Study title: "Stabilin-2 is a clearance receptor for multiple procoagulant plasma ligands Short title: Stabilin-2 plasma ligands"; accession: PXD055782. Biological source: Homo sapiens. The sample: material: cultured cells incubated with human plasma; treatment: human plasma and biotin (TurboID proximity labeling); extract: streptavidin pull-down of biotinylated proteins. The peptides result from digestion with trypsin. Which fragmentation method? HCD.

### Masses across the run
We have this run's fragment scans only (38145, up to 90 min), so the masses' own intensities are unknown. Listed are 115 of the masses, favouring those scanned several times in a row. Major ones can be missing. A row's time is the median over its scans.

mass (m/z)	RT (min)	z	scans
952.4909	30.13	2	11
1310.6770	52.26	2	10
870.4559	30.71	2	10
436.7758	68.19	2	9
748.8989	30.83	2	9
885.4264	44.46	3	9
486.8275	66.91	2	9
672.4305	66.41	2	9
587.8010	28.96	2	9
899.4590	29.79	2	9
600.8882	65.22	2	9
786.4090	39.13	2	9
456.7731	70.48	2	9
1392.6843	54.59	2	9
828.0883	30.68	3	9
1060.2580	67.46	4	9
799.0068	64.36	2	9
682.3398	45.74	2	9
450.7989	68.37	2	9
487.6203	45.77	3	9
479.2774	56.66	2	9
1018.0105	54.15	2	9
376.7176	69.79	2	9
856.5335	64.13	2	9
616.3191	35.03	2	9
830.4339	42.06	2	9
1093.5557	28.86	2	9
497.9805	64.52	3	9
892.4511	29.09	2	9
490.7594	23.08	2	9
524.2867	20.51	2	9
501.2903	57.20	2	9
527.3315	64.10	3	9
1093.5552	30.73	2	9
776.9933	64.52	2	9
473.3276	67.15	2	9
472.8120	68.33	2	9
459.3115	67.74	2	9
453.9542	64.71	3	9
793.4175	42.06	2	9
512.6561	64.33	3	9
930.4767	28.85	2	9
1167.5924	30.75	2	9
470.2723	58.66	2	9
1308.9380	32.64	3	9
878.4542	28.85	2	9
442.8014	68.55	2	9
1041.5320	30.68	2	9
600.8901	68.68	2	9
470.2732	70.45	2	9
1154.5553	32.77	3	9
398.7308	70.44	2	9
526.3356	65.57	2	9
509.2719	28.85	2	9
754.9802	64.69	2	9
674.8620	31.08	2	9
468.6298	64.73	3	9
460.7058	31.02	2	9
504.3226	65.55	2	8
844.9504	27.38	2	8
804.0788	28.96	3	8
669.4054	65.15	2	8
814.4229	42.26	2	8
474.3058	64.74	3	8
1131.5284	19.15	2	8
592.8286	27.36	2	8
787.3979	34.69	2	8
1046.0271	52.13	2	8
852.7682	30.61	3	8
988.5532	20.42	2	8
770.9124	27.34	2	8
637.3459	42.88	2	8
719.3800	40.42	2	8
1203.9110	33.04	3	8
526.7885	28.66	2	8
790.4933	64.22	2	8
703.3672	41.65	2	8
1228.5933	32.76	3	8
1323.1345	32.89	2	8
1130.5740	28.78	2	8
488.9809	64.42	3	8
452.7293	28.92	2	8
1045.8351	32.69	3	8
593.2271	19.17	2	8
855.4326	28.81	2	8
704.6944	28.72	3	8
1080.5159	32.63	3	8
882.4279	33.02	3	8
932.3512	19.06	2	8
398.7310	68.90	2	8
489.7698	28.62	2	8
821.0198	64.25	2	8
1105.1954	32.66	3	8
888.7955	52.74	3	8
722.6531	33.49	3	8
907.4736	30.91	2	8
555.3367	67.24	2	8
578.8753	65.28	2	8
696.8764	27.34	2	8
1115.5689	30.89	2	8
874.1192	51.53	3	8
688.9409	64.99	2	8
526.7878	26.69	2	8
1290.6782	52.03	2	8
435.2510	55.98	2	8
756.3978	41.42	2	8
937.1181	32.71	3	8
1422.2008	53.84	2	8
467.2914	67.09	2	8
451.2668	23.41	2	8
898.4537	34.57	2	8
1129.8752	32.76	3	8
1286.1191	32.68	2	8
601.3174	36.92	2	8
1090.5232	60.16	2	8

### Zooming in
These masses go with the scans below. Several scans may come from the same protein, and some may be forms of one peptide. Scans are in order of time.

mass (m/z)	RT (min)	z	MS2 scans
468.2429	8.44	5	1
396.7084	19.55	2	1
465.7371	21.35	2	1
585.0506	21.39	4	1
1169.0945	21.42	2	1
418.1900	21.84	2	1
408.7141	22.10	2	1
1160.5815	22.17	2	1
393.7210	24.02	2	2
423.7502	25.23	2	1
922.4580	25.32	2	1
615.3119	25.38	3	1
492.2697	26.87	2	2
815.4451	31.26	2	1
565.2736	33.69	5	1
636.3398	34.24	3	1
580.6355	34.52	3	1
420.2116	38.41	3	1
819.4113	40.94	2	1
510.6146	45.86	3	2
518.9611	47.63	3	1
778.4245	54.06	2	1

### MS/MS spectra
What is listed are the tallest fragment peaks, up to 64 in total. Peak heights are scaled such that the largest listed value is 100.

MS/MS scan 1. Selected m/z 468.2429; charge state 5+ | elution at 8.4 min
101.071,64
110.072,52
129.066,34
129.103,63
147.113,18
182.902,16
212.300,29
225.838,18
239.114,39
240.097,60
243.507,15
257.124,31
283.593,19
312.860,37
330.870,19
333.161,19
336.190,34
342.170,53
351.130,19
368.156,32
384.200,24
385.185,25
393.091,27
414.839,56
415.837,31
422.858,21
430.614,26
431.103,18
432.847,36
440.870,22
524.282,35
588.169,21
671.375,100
Likeliest peptide: QQQQQQQGHKAPAAHPEGQLK (prob. 90%)
From: Nucleobindin-1 (NUCB1, Q02818)
Assignments:
- y(1), 147.113
- y(6), 671.375
- y(6)^2, 336.190
- y(10)^2, 524.282
- b(2), 257.124
- b(3), 385.185
- y(1)-H2O, 129.103
- b(2)-H2O, 239.114
- b(2)-NH3, 240.097
- b(3)-NH3, 368.156
- a(1), 101.071
- H immonium, 110.072

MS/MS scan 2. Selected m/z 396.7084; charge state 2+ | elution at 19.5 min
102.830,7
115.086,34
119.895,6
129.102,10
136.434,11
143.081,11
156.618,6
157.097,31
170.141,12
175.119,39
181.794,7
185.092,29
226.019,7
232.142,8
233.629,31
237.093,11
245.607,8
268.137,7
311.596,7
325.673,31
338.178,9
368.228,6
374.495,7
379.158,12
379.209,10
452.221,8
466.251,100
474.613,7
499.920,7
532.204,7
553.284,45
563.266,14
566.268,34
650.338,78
Likeliest peptide: AAPSPHGR (prob. 98%)
From: EMILIN-3 (EMILIN3, Q9NT22)
Assignments:
- y(1), 175.119
- y(2), 232.142
- y(4), 466.251
- y(4)^2, 233.629
- y(5), 553.284
- y(6), 650.338
- y(6)^2, 325.673
- b(2), 143.081
- y(5)-H2O^2, 268.137
- a(2), 115.086
- internal PS-CO, 157.097
- internal PS, 185.092

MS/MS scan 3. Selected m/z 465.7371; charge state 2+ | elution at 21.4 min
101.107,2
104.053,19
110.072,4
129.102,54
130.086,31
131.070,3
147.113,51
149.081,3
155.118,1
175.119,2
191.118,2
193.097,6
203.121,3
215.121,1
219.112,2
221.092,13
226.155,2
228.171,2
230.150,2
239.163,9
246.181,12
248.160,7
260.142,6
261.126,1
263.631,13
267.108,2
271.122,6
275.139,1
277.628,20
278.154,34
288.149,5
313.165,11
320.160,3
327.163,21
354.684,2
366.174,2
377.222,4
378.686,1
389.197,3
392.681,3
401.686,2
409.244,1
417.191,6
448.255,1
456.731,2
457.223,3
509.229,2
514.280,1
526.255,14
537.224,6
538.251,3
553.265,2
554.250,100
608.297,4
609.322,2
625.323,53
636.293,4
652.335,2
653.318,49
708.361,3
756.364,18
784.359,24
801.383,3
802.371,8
Likeliest peptide: MREHVMK (prob. 99%)
From: Nucleobindin-1 (NUCB1, Q02818)
Assignments:
- y(1), 147.113
- y(2), 278.154
- y(3), 377.222
- y(4), 514.280
- b(2), 288.149
- b(3), 417.191
- b(4), 554.250
- b(4)^2, 277.628
- b(5), 653.318
- b(5)^2, 327.163
- b(6), 784.359
- b(6)^2, 392.681
- y(1)-H2O, 129.102
- y(1)-NH3, 130.086
- y(2)-H2O, 260.142
- y(2)-NH3, 261.126
- b(2)-NH3, 271.122
- b(4)-NH3, 537.224
- b(5)-NH3, 636.293
- a(3), 389.197
- a(4), 526.255
- a(5), 625.323
- a(6), 756.364
- p-H2O^2, 456.731
- p-NH3^2, 457.223
- internal EH, 267.108
- internal EHV, 366.174
- K immonium, 101.107
- M immonium, 104.053
- H immonium, 110.072

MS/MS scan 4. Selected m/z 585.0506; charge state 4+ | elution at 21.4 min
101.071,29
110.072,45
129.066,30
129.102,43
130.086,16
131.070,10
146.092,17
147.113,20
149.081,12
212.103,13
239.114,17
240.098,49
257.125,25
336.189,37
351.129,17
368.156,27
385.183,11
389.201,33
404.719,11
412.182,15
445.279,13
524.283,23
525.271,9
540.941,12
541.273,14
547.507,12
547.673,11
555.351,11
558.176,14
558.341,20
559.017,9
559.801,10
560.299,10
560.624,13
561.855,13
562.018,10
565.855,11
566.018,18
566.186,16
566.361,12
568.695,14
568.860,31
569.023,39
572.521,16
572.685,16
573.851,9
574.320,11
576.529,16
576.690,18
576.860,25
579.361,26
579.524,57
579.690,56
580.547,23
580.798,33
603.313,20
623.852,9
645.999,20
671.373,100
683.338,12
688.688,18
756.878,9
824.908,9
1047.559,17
Same neutral mass as scan 1, in a different charge state, but 13 min later. The peaks in common include scan 1's b(2), b(3), y(1), y(6), y(6)^2 and y(10)^2.
Likeliest peptide: QQQQQQQGHKAPAAHPEGQLK (prob. 99%)
From: Nucleobindin-1 (NUCB1, Q02818)
Assignments:
- y(1), 147.113
- y(4), 445.279
- y(5), 574.320
- y(6), 671.373
- y(6)^2, 336.189
- y(7)^2, 404.719
- y(10), 1047.559
- y(10)^2, 524.283
- y(11)^2, 559.801
- y(12)^2, 623.852
- b(2), 257.125
- b(3), 385.183
- y(1)-H2O, 129.102
- y(1)-NH3, 130.086
- b(2)-H2O, 239.114
- b(2)-NH3, 240.098
- b(3)-NH3, 368.156
- b(15)-H2O^2, 824.908
- a(1), 101.071
- p-H2O^4, 580.547
- p-NH3^4, 580.798
- internal PEGQ, 412.182
- internal PEGQL, 525.271
- H immonium, 110.072
- y(11)^2 M+1, 560.299

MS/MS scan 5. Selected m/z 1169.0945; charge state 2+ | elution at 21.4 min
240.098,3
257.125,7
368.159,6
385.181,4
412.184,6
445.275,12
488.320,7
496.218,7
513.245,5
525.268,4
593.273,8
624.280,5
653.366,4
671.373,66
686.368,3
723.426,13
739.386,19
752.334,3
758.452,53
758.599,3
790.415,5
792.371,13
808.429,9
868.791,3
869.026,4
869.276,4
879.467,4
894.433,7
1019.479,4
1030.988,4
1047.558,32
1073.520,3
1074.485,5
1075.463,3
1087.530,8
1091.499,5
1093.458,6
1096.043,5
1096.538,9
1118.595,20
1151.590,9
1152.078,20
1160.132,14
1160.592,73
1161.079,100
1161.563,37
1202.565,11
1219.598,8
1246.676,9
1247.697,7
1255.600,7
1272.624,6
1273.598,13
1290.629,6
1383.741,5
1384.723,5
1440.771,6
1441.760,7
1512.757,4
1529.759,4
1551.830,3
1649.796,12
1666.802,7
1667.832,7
The same neutral mass as scan 4, in a different charge state and at about the same time. The peaks in common include scan 4's b(2), b(3), y(4), y(6) and y(10).
Likeliest peptide: QQQQQQQGHKAPAAHPEGQLK (prob. 99%)
From: Nucleobindin-1 (NUCB1, Q02818)
Assignments:
- y(4), 445.275
- y(6), 671.373
- y(7), 808.429
- y(8), 879.467
- y(10), 1047.558
- y(11), 1118.595
- y(12), 1246.676
- y(13), 1383.741
- y(14), 1440.771
- b(2), 257.125
- b(3), 385.181
- b(4), 513.245
- b(9), 1091.499
- b(10), 1219.598
- b(11), 1290.629
- b(14), 1529.759
- b(15), 1666.802
- b(20)^2, 1096.043
- y(6)-H2O, 653.366
- y(7)-H2O, 790.415
- y(20)-NH3^2, 1096.538
- b(2)-NH3, 240.098
- b(3)-NH3, 368.159
- b(4)-NH3, 496.218
- b(5)-NH3, 624.280
- b(6)-NH3, 752.334
- b(9)-NH3, 1074.485
- b(10)-NH3, 1202.565
- b(11)-H2O, 1272.624
- b(11)-NH3, 1273.598
- b(15)-NH3, 1649.796
- b(19)-NH3^2, 1030.988
- b(20)-NH3^2, 1087.530
- p-NH3^2, 1160.592
- internal PEGQ, 412.184
- internal PEGQL, 525.268

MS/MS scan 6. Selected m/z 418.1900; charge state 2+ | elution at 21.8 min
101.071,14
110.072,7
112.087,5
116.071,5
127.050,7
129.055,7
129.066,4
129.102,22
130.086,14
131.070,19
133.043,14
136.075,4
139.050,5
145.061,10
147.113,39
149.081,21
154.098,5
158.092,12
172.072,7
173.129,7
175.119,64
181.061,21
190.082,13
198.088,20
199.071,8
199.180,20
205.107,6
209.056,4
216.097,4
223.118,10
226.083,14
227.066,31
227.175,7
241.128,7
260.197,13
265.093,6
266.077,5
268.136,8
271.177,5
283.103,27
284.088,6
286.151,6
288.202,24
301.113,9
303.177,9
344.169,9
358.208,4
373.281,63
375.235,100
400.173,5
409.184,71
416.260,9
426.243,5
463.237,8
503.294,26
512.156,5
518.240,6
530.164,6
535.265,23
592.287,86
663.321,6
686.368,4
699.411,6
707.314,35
Likeliest peptide: QDGC(+57.02)SLR (prob. 99%)
From: Endoplasmic reticulum aminopeptidase 2 (ERAP2, Q6P179)
Assignments:
- y(1), 175.119
- y(2), 288.202
- y(3), 375.235
- y(4), 535.265
- y(4)^2, 268.136
- y(5), 592.287
- y(6), 707.314
- b(3), 301.113
- y(1)-NH3, 158.092
- y(2)-NH3, 271.177
- y(3)-NH3, 358.208
- y(4)-NH3, 518.240
- b(2)-H2O, 226.083
- b(2)-NH3, 227.066
- b(3)-H2O, 283.103
- b(3)-NH3, 284.088
- b(5)-H2O, 530.164
- a(1), 101.071
- a(2), 216.097
- p-H2O^2, 409.184
- R-NH3 immonium, 112.087
- C(cam) immonium, 133.043

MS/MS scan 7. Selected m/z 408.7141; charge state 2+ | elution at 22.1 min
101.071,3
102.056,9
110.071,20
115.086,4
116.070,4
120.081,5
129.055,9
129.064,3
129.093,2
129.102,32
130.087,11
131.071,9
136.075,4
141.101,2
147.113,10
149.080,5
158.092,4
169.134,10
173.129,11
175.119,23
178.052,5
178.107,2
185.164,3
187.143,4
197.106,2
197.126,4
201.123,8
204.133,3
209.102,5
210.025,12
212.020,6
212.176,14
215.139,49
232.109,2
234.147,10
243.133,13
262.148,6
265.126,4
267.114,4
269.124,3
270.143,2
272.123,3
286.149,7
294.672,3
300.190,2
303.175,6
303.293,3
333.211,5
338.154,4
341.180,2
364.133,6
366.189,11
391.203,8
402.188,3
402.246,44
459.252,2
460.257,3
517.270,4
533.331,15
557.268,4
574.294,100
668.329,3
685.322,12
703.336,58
Likeliest peptide: LEGDVQR (prob. 99%)
From: EMILIN-3 (EMILIN3, Q9NT22)
Assignments:
- y(1), 175.119
- y(2), 303.175
- y(3), 402.246
- y(4), 517.270
- y(5), 574.294
- y(6), 703.336
- b(2), 243.133
- y(1)-NH3, 158.092
- y(2)-NH3, 286.149
- y(5)-NH3, 557.268
- y(6)-H2O, 685.322
- a(2), 215.139
- internal GDV, 272.123
- Q immonium, 101.071
- E immonium, 102.056

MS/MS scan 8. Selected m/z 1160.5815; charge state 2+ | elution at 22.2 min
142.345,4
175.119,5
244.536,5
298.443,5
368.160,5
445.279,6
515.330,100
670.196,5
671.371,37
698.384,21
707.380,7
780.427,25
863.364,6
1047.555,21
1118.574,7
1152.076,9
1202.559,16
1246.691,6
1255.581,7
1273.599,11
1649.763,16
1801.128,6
Relative to scan 4, this peptide measures about 17.02 Da lighter. The peaks in common include that scan's y(4), y(6) and y(10). Shifted by that mass: that scan's b(3) to 368.160.
Likeliest peptide: (-17.03)-QQQQQQQGHKAPAAHPEGQLK (prob. 90%)
From: Nucleobindin-1 (NUCB1, Q02818)
Assignments:
- y(4), 445.279
- y(6), 671.371
- y(10), 1047.555
- y(11), 1118.574
- y(12), 1246.691
- b(3), 368.160
- b(10), 1202.559
- b(11), 1273.599
- b(15), 1649.763
- b(7)-NH3, 863.364
- b(11)-H2O, 1255.581
- p-NH3^2, 1152.076

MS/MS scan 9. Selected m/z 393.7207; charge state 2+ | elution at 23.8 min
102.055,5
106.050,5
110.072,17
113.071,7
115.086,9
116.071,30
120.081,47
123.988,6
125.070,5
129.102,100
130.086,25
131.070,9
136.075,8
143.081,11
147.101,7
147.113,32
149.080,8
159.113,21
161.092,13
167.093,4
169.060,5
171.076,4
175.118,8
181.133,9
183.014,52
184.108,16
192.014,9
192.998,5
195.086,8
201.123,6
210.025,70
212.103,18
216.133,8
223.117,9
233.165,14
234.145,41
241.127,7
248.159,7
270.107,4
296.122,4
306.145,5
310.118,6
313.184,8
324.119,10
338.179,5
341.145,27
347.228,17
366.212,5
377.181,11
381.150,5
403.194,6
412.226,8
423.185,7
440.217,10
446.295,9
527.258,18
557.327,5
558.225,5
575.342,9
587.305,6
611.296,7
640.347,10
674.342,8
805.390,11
Likeliest peptide: (+26.02)-ANEVISK (prob. 85%); alternatively another sequence or form (prob. 15%)
From: T-complex protein 1 subunit theta (CCT8, P50990)
Assignments:
- y(1), 147.113
- y(2), 234.145
- y(3), 347.228
- y(4), 446.295
- y(5), 575.342
- b(2), 212.103
- b(3), 341.145
- b(4), 440.217
- y(1)-H2O, 129.102
- y(1)-NH3, 130.086
- y(2)-H2O, 216.133
- y(5)-H2O, 557.327
- b(3)-NH3, 324.119
- b(4)-NH3, 423.185
- a(2), 184.108
- E immonium, 102.055

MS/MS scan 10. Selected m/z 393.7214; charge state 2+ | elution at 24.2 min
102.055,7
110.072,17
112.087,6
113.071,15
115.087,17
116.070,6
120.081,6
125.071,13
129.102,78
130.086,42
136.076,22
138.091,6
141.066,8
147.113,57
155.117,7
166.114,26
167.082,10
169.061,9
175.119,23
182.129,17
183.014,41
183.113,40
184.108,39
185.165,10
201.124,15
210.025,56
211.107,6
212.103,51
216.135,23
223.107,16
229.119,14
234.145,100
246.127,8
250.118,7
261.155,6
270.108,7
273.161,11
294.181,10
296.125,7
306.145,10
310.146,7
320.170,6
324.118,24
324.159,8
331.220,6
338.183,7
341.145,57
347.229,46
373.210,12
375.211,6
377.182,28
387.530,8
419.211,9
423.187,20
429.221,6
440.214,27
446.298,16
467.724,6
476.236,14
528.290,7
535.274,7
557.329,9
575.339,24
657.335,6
Same precursor as scan 9 and at about the same time. Shared peaks include scan 9's b(2), b(3), b(4), y(1), y(2), y(3), y(4) and y(5).
Likeliest peptide: (+26.02)-ANEVISK (prob. 90%)
From: T-complex protein 1 subunit theta (CCT8, P50990)
Assignments:
- y(1), 147.113
- y(2), 234.145
- y(3), 347.229
- y(4), 446.298
- y(5), 575.339
- b(2), 212.103
- b(3), 341.145
- b(4), 440.214
- y(1)-H2O, 129.102
- y(1)-NH3, 130.086
- y(2)-H2O, 216.135
- y(5)-H2O, 557.329
- b(3)-NH3, 324.118
- b(4)-NH3, 423.187
- a(2), 184.108
- internal IS-H2O, 183.113
- internal IS, 201.124
- internal EV-H2O, 211.107
- internal EV, 229.119
- E immonium, 102.055

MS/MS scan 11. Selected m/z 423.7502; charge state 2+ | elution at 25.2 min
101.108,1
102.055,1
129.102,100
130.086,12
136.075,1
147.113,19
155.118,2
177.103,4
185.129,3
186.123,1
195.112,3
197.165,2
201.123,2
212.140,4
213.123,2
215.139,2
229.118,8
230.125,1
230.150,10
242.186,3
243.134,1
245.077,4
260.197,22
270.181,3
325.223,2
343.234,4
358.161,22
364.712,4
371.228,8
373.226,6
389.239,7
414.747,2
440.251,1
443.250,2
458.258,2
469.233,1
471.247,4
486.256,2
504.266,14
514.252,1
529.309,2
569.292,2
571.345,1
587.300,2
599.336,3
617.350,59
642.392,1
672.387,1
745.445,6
Likeliest peptide: TKLDELK (prob. 99%)
From: Nucleobindin-1 (NUCB1, Q02818) (or a close relative)
Assignments:
- y(1), 147.113
- y(2), 260.197
- y(3), 389.239
- y(4), 504.266
- y(5), 617.350
- y(6), 745.445
- y(6)^2, 373.226
- b(2), 230.150
- b(3), 343.234
- b(4), 458.258
- b(5), 587.300
- y(1)-H2O, 129.102
- y(1)-NH3, 130.086
- y(2)-H2O, 242.186
- y(3)-H2O, 371.228
- y(4)-H2O, 486.256
- y(5)-H2O, 599.336
- y(6)-NH3^2, 364.712
- b(2)-H2O, 212.140
- b(2)-NH3, 213.123
- b(3)-H2O, 325.223
- b(4)-H2O, 440.251
- b(5)-H2O, 569.292
- p-H2O^2, 414.747
- internal LD-CO, 201.123
- internal EL-CO, 215.139
- internal LD, 229.118
- internal EL, 243.134
- internal DE, 245.077
- internal LDE, 358.161
- internal LDEL, 471.247
- K immonium, 101.108
- E immonium, 102.055

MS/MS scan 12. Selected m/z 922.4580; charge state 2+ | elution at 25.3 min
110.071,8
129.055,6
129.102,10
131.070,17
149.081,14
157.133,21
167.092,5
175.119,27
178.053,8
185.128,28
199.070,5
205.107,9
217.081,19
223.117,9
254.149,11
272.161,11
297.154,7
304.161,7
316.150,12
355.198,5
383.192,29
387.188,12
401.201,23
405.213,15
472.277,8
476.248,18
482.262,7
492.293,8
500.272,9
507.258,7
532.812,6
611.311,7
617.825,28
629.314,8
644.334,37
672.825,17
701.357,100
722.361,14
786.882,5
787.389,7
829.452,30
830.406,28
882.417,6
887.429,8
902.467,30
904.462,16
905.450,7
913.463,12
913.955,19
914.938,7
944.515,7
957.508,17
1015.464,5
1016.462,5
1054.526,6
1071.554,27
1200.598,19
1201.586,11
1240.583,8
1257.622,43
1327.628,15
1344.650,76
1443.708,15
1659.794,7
Likeliest peptide: ALSEVSGENQKGPAATER (prob. 99%)
From: Volume-regulated anion channel subunit LRRC8E (LRRC8E, Q6NSJ5)
Assignments:
- y(1), 175.119
- y(2), 304.161
- y(3), 405.213
- y(4), 476.248
- y(7), 701.357
- y(8), 829.452
- y(9), 957.508
- y(10), 1071.554
- y(12), 1257.622
- y(12)^2, 629.314
- y(13), 1344.650
- y(13)^2, 672.825
- y(14), 1443.708
- y(14)^2, 722.361
- y(15)^2, 786.882
- y(16), 1659.794
- y(16)^2, 830.406
- b(2), 185.128
- b(3), 272.161
- b(4), 401.201
- b(5), 500.272
- b(7), 644.334
- b(10), 1015.464
- b(12), 1200.598
- y(10)-NH3, 1054.526
- y(12)-NH3, 1240.583
- y(13)-NH3, 1327.628
- b(3)-H2O, 254.149
- b(4)-H2O, 383.192
- b(5)-H2O, 482.262
- a(2), 157.133
- a(5), 472.277
- p-H2O^2, 913.463
- p-NH3^2, 913.955
- internal SE-H2O, 199.070
- internal SE, 217.081
- internal GPAA, 297.154
- internal SEV, 316.150
- y(15)^2 M+1, 787.389
- b(10) M+1, 1016.462

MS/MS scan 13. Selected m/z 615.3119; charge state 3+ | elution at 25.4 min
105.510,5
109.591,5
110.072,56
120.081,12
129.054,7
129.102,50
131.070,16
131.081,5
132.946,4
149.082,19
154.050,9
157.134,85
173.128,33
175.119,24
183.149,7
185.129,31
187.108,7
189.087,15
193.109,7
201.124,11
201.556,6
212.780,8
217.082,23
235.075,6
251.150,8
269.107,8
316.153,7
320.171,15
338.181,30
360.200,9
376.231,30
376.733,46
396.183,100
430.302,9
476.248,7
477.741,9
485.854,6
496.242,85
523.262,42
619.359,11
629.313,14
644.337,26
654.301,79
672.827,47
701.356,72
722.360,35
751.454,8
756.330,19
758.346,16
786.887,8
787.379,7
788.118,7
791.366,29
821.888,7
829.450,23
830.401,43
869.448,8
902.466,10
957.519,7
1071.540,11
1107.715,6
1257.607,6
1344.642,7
The same neutral mass as scan 12, in a different charge state and at about the same time. Recurring here: that scan's y(10), y(12), y(12)^2, y(13), y(13)^2, y(14)^2, y(15)^2 and y(16)^2.
Likeliest peptide: ALSEVSGENQKGPAATER (prob. 99%)
From: Volume-regulated anion channel subunit LRRC8E (LRRC8E, Q6NSJ5)
Assignments:
- y(1), 175.119
- y(4), 476.248
- y(7), 701.356
- y(8), 829.450
- y(9), 957.519
- y(10), 1071.540
- y(12), 1257.607
- y(12)^2, 629.313
- y(13), 1344.642
- y(13)^2, 672.827
- y(14)^2, 722.360
- y(15)^2, 786.887
- y(16)^2, 830.401
- b(2), 185.129
- b(7), 644.337
- y(16)-NH3^2, 821.888
- a(2), 157.134

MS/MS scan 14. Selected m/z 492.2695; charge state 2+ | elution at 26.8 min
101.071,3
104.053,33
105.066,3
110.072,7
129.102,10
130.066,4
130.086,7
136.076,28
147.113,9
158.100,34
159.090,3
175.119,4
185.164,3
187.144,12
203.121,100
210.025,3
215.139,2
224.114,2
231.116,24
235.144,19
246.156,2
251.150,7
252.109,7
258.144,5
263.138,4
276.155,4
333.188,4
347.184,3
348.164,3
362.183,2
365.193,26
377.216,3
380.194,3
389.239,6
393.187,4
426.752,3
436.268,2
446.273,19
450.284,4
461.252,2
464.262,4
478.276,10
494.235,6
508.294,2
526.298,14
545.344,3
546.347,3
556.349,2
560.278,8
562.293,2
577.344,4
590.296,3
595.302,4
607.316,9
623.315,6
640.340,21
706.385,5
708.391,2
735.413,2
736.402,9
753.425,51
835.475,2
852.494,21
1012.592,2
Likeliest peptide: MVINHLEK (prob. 99%)
From: T-complex protein 1 subunit theta (CCT8, P50990)
Assignments:
- y(1), 147.113
- y(2), 276.155
- y(3), 389.239
- y(4), 526.298
- y(5), 640.340
- y(6), 753.425
- y(6)^2, 377.216
- y(7), 852.494
- y(7)^2, 426.752
- b(2), 231.116
- b(5), 595.302
- b(6), 708.391
- y(1)-H2O, 129.102
- y(1)-NH3, 130.086
- y(2)-H2O, 258.144
- y(5)-NH3, 623.315
- y(6)-H2O, 735.413
- y(6)-NH3, 736.402
- a(2), 203.121
- internal NH-CO, 224.114
- internal HL, 251.150
- internal NH, 252.109
- internal HLE-H2O, 362.183
- internal INH, 365.193
- internal HLE, 380.194
- internal VINH, 464.262
- internal INHL, 478.276
- internal NHLE, 494.235
- M immonium, 104.053
- H immonium, 110.072

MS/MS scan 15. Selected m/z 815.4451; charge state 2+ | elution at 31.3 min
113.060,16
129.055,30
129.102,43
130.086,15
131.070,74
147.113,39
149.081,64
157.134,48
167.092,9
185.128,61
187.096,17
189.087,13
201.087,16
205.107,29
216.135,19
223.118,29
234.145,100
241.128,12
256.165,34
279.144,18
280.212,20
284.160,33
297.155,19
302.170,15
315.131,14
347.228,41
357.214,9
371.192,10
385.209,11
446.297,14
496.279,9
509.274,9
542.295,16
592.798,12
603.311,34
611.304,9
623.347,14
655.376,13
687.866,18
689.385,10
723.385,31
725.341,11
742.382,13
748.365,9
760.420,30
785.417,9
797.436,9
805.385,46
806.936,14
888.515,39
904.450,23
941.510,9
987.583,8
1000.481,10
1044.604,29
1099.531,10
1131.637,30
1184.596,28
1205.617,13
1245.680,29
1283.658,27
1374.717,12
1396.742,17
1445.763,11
Compared with scan 10, the neutral mass is about 843.45 Da heavier. Shared peaks include that scan's y(1), y(2), y(3) and y(4). Shifted by that mass: that scan's b(3) to 1184.596 (b(12) here), b(4) to 1283.658 (b(13) here).
Likeliest peptide: ALAENSGVKANEVISK (prob. 99%)
From: T-complex protein 1 subunit theta (CCT8, P50990)
Assignments:
- y(1), 147.113
- y(2), 234.145
- y(3), 347.228
- y(4), 446.297
- y(6), 689.385
- y(7), 760.420
- y(8), 888.515
- y(9), 987.583
- y(10), 1044.604
- y(11), 1131.637
- y(12), 1245.680
- y(12)^2, 623.347
- y(13), 1374.717
- y(13)^2, 687.866
- y(14), 1445.763
- y(14)^2, 723.385
- b(2), 185.128
- b(3), 256.165
- b(4), 385.209
- b(10), 941.510
- b(12), 1184.596
- b(12)^2, 592.798
- b(13), 1283.658
- b(14), 1396.742
- y(1)-H2O, 129.102
- y(1)-NH3, 130.086
- y(2)-H2O, 216.135
- b(8)-NH3, 725.341
- a(2), 157.134
- a(4), 357.214
- p-NH3^2, 806.936
- internal AE, 201.087
- internal AEN, 315.131

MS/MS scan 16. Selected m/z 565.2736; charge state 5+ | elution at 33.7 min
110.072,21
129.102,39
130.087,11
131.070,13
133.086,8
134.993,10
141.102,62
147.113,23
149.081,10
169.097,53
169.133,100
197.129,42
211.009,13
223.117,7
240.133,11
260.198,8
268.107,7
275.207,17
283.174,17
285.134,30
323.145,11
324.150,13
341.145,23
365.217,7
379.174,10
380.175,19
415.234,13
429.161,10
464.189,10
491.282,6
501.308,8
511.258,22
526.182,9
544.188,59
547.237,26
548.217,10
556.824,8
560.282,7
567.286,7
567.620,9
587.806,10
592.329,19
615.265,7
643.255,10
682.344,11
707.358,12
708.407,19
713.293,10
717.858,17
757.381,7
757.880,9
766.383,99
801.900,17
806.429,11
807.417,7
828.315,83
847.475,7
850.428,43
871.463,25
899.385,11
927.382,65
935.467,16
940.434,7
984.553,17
Likeliest peptide: FHPDTDDVPVPAPAGDQKEVDTSEKK (prob. 99%)
From: Nucleobindin-1 (NUCB1, Q02818)
Assignments:
- y(1), 147.113
- y(2), 275.207
- y(4), 491.282
- y(5), 592.329
- y(6), 707.358
- y(7), 806.429
- y(8), 935.467
- y(12)^2, 682.344
- y(13)^2, 717.858
- y(14)^2, 766.383
- y(14)^3, 511.258
- y(15)^2, 801.900
- y(16)^2, 850.428
- y(16)^3, 567.286
- b(2), 285.134
- b(6), 713.293
- b(7), 828.315
- b(8), 927.382
- y(1)-H2O, 129.102
- y(1)-NH3, 130.087
- y(10)-NH3^2, 587.806
- y(14)-H2O^2, 757.381
- a(8), 899.385
- internal PA-CO, 141.102
- internal PA, 169.097
- internal VP-CO, 169.133
- internal VP, 197.129
- internal APA, 240.133
- internal PAGD, 341.145
- internal PVPA, 365.217
- internal PDTD, 429.161
- internal PDTDD, 544.188
- internal PDTDDV, 643.255
- H immonium, 110.072
- y(16)^3 M+1, 567.620
- y(14)-H2O^2 M+1, 757.880

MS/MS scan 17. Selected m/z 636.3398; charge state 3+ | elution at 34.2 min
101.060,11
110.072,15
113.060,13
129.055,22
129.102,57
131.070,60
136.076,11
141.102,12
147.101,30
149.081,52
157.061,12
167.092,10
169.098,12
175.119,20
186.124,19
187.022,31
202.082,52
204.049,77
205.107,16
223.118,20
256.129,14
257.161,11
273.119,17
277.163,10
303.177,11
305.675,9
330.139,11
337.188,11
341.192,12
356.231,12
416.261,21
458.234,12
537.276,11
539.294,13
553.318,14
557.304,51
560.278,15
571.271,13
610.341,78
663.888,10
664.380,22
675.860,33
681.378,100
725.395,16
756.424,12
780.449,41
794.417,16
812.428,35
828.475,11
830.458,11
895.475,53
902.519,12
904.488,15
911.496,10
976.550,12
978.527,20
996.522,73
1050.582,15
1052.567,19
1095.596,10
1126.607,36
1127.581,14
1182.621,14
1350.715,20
Likeliest peptide: SNAGKVPASVTDVAGHLQR (prob. 99%)
From: Volume-regulated anion channel subunit LRRC8E (LRRC8E, Q6NSJ5)
Assignments:
- y(1), 175.119
- y(2), 303.177
- y(3), 416.261
- y(4), 553.318
- y(4)^2, 277.163
- y(5), 610.341
- y(5)^2, 305.675
- y(6), 681.378
- y(6)^2, 341.192
- y(7), 780.449
- y(8), 895.475
- y(9), 996.522
- y(10), 1095.596
- y(11), 1182.621
- y(13), 1350.715
- y(13)^2, 675.860
- b(2), 202.082
- b(3), 273.119
- b(4), 330.139
- b(5), 458.234
- b(6), 557.304
- b(8), 725.395
- b(9), 812.428
- b(10), 911.496
- b(6)-H2O, 539.294
- b(9)-H2O, 794.417
- internal PA-CO, 141.102
- internal PA, 169.098
- internal GK, 186.124
- internal PAS, 256.129
- internal AGK, 257.161
- internal AGKV, 356.231
- internal PASVTD, 571.271
- H immonium, 110.072

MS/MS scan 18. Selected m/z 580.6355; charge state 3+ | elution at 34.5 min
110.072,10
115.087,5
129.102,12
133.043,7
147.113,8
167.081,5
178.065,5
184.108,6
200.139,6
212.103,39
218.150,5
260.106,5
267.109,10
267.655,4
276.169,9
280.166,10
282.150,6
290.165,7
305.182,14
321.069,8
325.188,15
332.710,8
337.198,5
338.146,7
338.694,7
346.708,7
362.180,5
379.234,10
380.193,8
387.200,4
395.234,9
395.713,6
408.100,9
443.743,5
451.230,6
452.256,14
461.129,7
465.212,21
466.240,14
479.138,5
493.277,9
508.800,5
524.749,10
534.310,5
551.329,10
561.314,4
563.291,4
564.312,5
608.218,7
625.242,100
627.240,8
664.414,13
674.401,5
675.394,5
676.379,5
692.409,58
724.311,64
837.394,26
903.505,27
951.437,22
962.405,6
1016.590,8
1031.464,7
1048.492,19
Likeliest peptide: KAHEILPNLVC(+57.02)C(+57.02)SAK (prob. 99%)
From: T-complex protein 1 subunit theta (CCT8, P50990)
Assignments:
- y(1), 147.113
- y(2), 218.150
- y(3), 305.182
- y(4), 465.212
- y(5), 625.242
- y(6), 724.311
- y(7), 837.394
- y(8), 951.437
- y(9), 1048.492
- y(9)^2, 524.749
- b(2), 200.139
- b(3), 337.198
- b(4), 466.240
- b(5)^2, 290.165
- b(6), 692.409
- b(6)^2, 346.708
- b(7)^2, 395.234
- b(8), 903.505
- b(8)^2, 452.256
- b(9), 1016.590
- b(9)^2, 508.800
- y(1)-H2O, 129.102
- y(5)-NH3, 608.218
- y(9)-NH3, 1031.464
- b(5)-H2O, 561.314
- b(6)-H2O, 674.401
- b(8)-NH3^2, 443.743
- a(6), 664.414
- internal PN-CO, 184.108
- internal PN, 212.103
- internal VC(+57.02), 260.106
- internal HE, 267.109
- internal C(+57.02)C(+57.02), 321.069
- internal LPN, 325.188
- internal AHE, 338.146
- internal HEI-H2O, 362.180
- internal HEI, 380.193
- internal C(+57.02)C(+57.02)S, 408.100
- internal AHEI, 451.230
- internal C(+57.02)C(+57.02)SA, 479.138
- internal HEIL, 493.277
- H immonium, 110.072
- C(cam) immonium, 133.043

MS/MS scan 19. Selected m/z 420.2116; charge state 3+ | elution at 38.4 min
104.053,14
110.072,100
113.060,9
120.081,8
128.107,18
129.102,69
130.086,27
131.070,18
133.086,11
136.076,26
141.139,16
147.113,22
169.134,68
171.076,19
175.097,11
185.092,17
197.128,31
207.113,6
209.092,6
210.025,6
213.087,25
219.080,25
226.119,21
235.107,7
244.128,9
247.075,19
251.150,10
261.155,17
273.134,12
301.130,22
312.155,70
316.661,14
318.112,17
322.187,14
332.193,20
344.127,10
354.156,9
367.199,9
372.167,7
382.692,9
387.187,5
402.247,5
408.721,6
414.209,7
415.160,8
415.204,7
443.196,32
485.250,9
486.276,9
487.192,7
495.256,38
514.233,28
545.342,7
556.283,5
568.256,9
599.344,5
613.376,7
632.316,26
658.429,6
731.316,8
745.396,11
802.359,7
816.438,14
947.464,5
Likeliest peptide: (+26.02)-VADMALHYANK (prob. 90%)
From: T-complex protein 1 subunit theta (CCT8, P50990)
Assignments:
- y(1), 147.113
- y(2), 261.155
- y(3), 332.193
- y(4), 495.256
- y(5), 632.316
- y(5)^2, 316.661
- y(6), 745.396
- y(7), 816.438
- y(7)^2, 408.721
- b(2), 197.128
- b(3), 312.155
- b(4), 443.196
- b(5), 514.233
- b(7)^2, 382.692
- y(1)-H2O, 129.102
- y(1)-NH3, 130.086
- y(2)-NH3, 244.128
- a(2), 169.134
- a(4), 415.204
- p-H2O^3, 414.209
- internal YA-CO, 207.113
- internal DM-CO, 219.080
- internal YA, 235.107
- internal DM, 247.075
- internal LH, 251.150
- internal HY-CO, 273.134
- internal HY, 301.130
- internal ADM, 318.112
- internal ALH, 322.187
- internal HYA, 372.167
- internal ALHY, 485.250
- M immonium, 104.053
- H immonium, 110.072
- Y immonium, 136.076

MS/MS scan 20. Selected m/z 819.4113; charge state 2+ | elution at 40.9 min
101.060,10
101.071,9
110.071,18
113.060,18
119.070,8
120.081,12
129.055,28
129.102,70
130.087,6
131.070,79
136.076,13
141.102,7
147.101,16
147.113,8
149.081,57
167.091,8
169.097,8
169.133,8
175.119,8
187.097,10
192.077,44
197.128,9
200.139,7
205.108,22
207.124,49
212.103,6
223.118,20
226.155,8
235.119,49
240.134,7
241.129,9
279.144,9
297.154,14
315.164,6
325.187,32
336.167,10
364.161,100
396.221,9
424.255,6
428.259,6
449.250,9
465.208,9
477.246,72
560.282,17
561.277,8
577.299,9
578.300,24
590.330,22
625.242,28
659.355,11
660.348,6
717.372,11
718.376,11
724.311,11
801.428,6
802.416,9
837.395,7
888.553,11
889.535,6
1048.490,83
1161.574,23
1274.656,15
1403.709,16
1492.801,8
Relative to scan 18, the neutral mass is about 102.08 Da lighter. The peaks in common include that scan's y(1), y(4), y(5), y(6), y(7) and y(9). Shifted by that mass: that scan's b(3) to 235.119 (b(2) here), b(4) to 364.161 (b(3) here), b(6) to 590.330 (b(5) here), b(8) to 801.428 (b(7) here).
Likeliest peptide: (+26.02)-AHEILPNLVC(+57.02)C(+57.02)SAK (prob. 90%)
From: T-complex protein 1 subunit theta (CCT8, P50990)
Assignments:
- y(1), 147.113
- y(4), 465.208
- y(5), 625.242
- y(6), 724.311
- y(7), 837.395
- y(9), 1048.490
- y(10), 1161.574
- y(11), 1274.656
- y(12), 1403.709
- b(2), 235.119
- b(3), 364.161
- b(4), 477.246
- b(5), 590.330
- b(7), 801.428
- y(1)-H2O, 129.102
- y(1)-NH3, 130.087
- y(2)-H2O, 200.139
- b(10)-H2O^2, 578.300
- a(2), 207.124
- a(3), 336.167
- a(4), 449.250
- internal PN, 212.103
- internal LPN, 325.187
- internal PNLV, 424.255
- H immonium, 110.071

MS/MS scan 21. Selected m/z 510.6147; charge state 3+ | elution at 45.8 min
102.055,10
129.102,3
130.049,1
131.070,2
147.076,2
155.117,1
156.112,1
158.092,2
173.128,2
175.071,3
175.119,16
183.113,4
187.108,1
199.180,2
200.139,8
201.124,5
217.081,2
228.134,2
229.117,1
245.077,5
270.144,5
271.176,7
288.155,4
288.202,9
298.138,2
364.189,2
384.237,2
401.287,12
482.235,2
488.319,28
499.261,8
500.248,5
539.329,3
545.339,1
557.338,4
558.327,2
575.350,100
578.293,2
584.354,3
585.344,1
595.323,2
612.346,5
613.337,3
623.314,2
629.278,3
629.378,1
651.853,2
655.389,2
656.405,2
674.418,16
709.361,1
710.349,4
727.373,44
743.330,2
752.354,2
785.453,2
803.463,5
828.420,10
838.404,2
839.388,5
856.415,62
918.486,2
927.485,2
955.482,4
Likeliest peptide: NLRDIDEVSSLLR (prob. 99%)
From: T-complex protein 1 subunit theta (CCT8, P50990)
Assignments:
- y(1), 175.119
- y(2), 288.202
- y(3), 401.287
- y(4), 488.319
- y(5), 575.350
- y(6), 674.418
- y(7), 803.463
- y(8), 918.486
- y(11)^2, 651.853
- b(2), 228.134
- b(3), 384.237
- b(4), 499.261
- b(5), 612.346
- b(6), 727.373
- b(6)^2, 364.189
- b(7), 856.415
- b(8), 955.482
- y(1)-NH3, 158.092
- y(2)-NH3, 271.176
- y(5)-H2O, 557.338
- y(5)-NH3, 558.327
- y(6)-H2O, 656.405
- y(7)-H2O, 785.453
- b(4)-NH3, 482.235
- b(5)-NH3, 595.323
- b(6)-H2O, 709.361
- b(6)-NH3, 710.349
- b(7)-H2O, 838.404
- b(7)-NH3, 839.388
- a(2), 200.139
- a(5), 584.354
- a(7), 828.420
- a(8), 927.485
- internal SS-CO, 147.076
- internal SL-CO, 173.128
- internal SS, 175.071
- internal SL-H2O, 183.113
- internal VS, 187.108
- internal SL, 201.124
- internal DE-CO, 217.081
- internal DI, 229.117
- internal DE, 245.077
- internal SSL-H2O, 270.144
- internal SSL, 288.155
- internal RDID, 500.248
- E immonium, 102.055

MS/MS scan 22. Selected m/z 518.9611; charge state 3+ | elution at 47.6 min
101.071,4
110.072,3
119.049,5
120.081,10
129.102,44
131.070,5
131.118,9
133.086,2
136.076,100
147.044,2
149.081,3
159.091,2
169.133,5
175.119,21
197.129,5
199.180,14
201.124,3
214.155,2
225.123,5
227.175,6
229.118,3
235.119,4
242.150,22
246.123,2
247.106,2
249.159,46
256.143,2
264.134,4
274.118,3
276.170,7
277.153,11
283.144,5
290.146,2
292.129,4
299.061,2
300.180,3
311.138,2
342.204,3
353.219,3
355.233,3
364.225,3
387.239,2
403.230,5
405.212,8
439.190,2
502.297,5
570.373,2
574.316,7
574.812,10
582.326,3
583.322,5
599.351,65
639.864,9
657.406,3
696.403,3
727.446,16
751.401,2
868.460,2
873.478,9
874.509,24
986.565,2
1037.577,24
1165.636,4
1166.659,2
Likeliest peptide: YLLQYFKPVIDR (prob. 99%)
From: Endoplasmic reticulum aminopeptidase 2 (ERAP2, Q6P179)
Assignments:
- y(1), 175.119
- y(2), 290.146
- y(3), 403.230
- y(4), 502.297
- y(5), 599.351
- y(5)^2, 300.180
- y(6), 727.446
- y(6)^2, 364.225
- y(7), 874.509
- y(8), 1037.577
- y(9), 1165.636
- y(9)^2, 583.322
- y(10)^2, 639.864
- y(11)^2, 696.403
- b(2), 277.153
- y(5)-NH3, 582.326
- y(9)-H2O^2, 574.316
- y(9)-NH3^2, 574.812
- a(2), 249.159
- internal PV-CO, 169.133
- internal PV, 197.129
- internal LL-CO, 199.180
- internal ID-CO, 201.124
- internal LQ-CO, 214.155
- internal LL, 227.175
- internal ID, 229.118
- internal LQ, 242.150
- internal QY-CO, 264.134
- internal FK, 276.170
- internal YF-CO, 283.144
- internal QY, 292.129
- internal YF, 311.138
- internal LLQ, 355.233
- internal LQY, 405.212
- Q immonium, 101.071
- F immonium, 120.081
- Y immonium, 136.076

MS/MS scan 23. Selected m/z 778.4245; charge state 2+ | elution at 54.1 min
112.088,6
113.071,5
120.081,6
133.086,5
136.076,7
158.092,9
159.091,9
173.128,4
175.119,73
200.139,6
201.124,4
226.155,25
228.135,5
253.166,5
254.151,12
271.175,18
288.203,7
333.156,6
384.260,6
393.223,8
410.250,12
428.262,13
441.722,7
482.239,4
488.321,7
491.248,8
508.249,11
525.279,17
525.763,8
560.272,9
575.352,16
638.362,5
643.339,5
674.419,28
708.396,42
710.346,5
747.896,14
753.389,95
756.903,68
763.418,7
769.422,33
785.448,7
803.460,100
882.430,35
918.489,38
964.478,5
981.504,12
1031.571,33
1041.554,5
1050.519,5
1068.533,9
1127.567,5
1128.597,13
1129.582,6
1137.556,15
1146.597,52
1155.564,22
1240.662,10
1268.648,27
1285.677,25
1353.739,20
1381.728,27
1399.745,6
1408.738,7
Relative to scan 21, this peptide measures about 26.01 Da heavier. Shared peaks include scan 21's y(1), y(2), y(4), y(5), y(6), y(7) and y(8). Moved by the same mass: scan 21's b(2) to 254.151, b(3) to 410.250, b(4) to 525.279, b(5) to 638.362, b(6) to 753.389.
Likeliest peptide: (+26.02)-NLRDIDEVSSLLR (prob. 85%); alternatively another sequence or form (prob. 15%)
From: T-complex protein 1 subunit theta (CCT8, P50990)
Assignments:
- y(1), 175.119
- y(2), 288.203
- y(4), 488.321
- y(5), 575.352
- y(6), 674.419
- y(7), 803.460
- y(8), 918.489
- y(9), 1031.571
- y(10), 1146.597
- y(12)^2, 708.396
- b(2), 254.151
- b(3), 410.250
- b(4), 525.279
- b(5), 638.362
- b(6), 753.389
- b(7), 882.430
- b(7)^2, 441.722
- b(8), 981.504
- b(8)^2, 491.248
- b(9), 1068.533
- b(10), 1155.564
- b(11), 1268.648
- b(12), 1381.728
- y(1)-NH3, 158.092
- y(2)-NH3, 271.175
- y(3)-NH3, 384.260
- y(7)-H2O, 785.448
- y(10)-H2O, 1128.597
- y(10)-NH3, 1129.582
- y(11)-NH3, 1285.677
- y(11)-NH3^2, 643.339
- b(3)-NH3, 393.223
- b(4)-NH3, 508.249
- b(8)-NH3, 964.478
- b(9)-H2O, 1050.519
- b(9)-H2O^2, 525.763
- b(10)-H2O, 1137.556
- a(1), 113.071
- a(2), 226.155
- a(10), 1127.567
- a(12), 1353.739
- p-H2O^2, 769.422
- internal SL-CO, 173.128
- internal SL, 201.124
- R-NH3 immonium, 112.088

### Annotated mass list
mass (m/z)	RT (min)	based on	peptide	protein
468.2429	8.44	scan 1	QQQQQQQGHKAPAAHPEGQLK	NUCB1
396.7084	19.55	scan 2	AAPSPHGR	EMILIN3
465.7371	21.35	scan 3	MREHVMK	NUCB1
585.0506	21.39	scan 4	QQQQQQQGHKAPAAHPEGQLK	NUCB1
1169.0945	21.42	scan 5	QQQQQQQGHKAPAAHPEGQLK	NUCB1
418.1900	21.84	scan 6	QDGC(+57.02)SLR	ERAP2
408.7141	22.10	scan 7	LEGDVQR	EMILIN3
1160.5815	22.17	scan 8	(-17.03)-QQQQQQQGHKAPAAHPEGQLK	NUCB1
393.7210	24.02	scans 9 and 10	(+26.02)-ANEVISK	CCT8
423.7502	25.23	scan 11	TKLDELK	NUCB1 (or a close relative)
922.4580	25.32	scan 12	ALSEVSGENQKGPAATER	LRRC8E
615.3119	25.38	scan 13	ALSEVSGENQKGPAATER	LRRC8E
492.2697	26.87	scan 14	MVINHLEK	CCT8
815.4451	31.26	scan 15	ALAENSGVKANEVISK	CCT8
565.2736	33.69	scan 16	FHPDTDDVPVPAPAGDQKEVDTSEKK	NUCB1
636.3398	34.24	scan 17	SNAGKVPASVTDVAGHLQR	LRRC8E
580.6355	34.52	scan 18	KAHEILPNLVC(+57.02)C(+57.02)SAK	CCT8
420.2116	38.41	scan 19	(+26.02)-VADMALHYANK	CCT8
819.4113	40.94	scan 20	(+26.02)-AHEILPNLVC(+57.02)C(+57.02)SAK	CCT8
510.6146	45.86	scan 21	NLRDIDEVSSLLR	CCT8
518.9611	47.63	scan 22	YLLQYFKPVIDR	ERAP2
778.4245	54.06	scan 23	(+26.02)-NLRDIDEVSSLLR	CCT8

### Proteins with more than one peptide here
- Scans 1, 3, 4, 5, 8, 11 and 16: 4 peptides of Nucleobindin-1 (NUCB1, Q02818). These scans cover residues 98-104, 296-302 and 401-447 of its 461 residues. 1 of the peptides could also come from a close relative.
- Scans 2 and 7: 2 peptides of EMILIN-3 (EMILIN3, Q9NT22). These scans cover residues 166-173 and 186-192 of its 766 residues.
- Scans 6 and 22: 2 peptides of Endoplasmic reticulum aminopeptidase 2 (ERAP2, Q6P179). These scans cover residues 554-560 and 725-736 of its 960 residues.
- Scans 9, 10, 14, 15, 18, 19, 20, 21 and 23: 7 peptides of T-complex protein 1 subunit theta (CCT8, P50990). These scans cover residues 55-62, 138-165, 297-307 and 451-466 of its 548 residues.
- Scans 12, 13 and 17: 2 peptides of Volume-regulated anion channel subunit LRRC8E (LRRC8E, Q6NSJ5). These scans cover residues 165-182 and 544-562 of its 796 residues.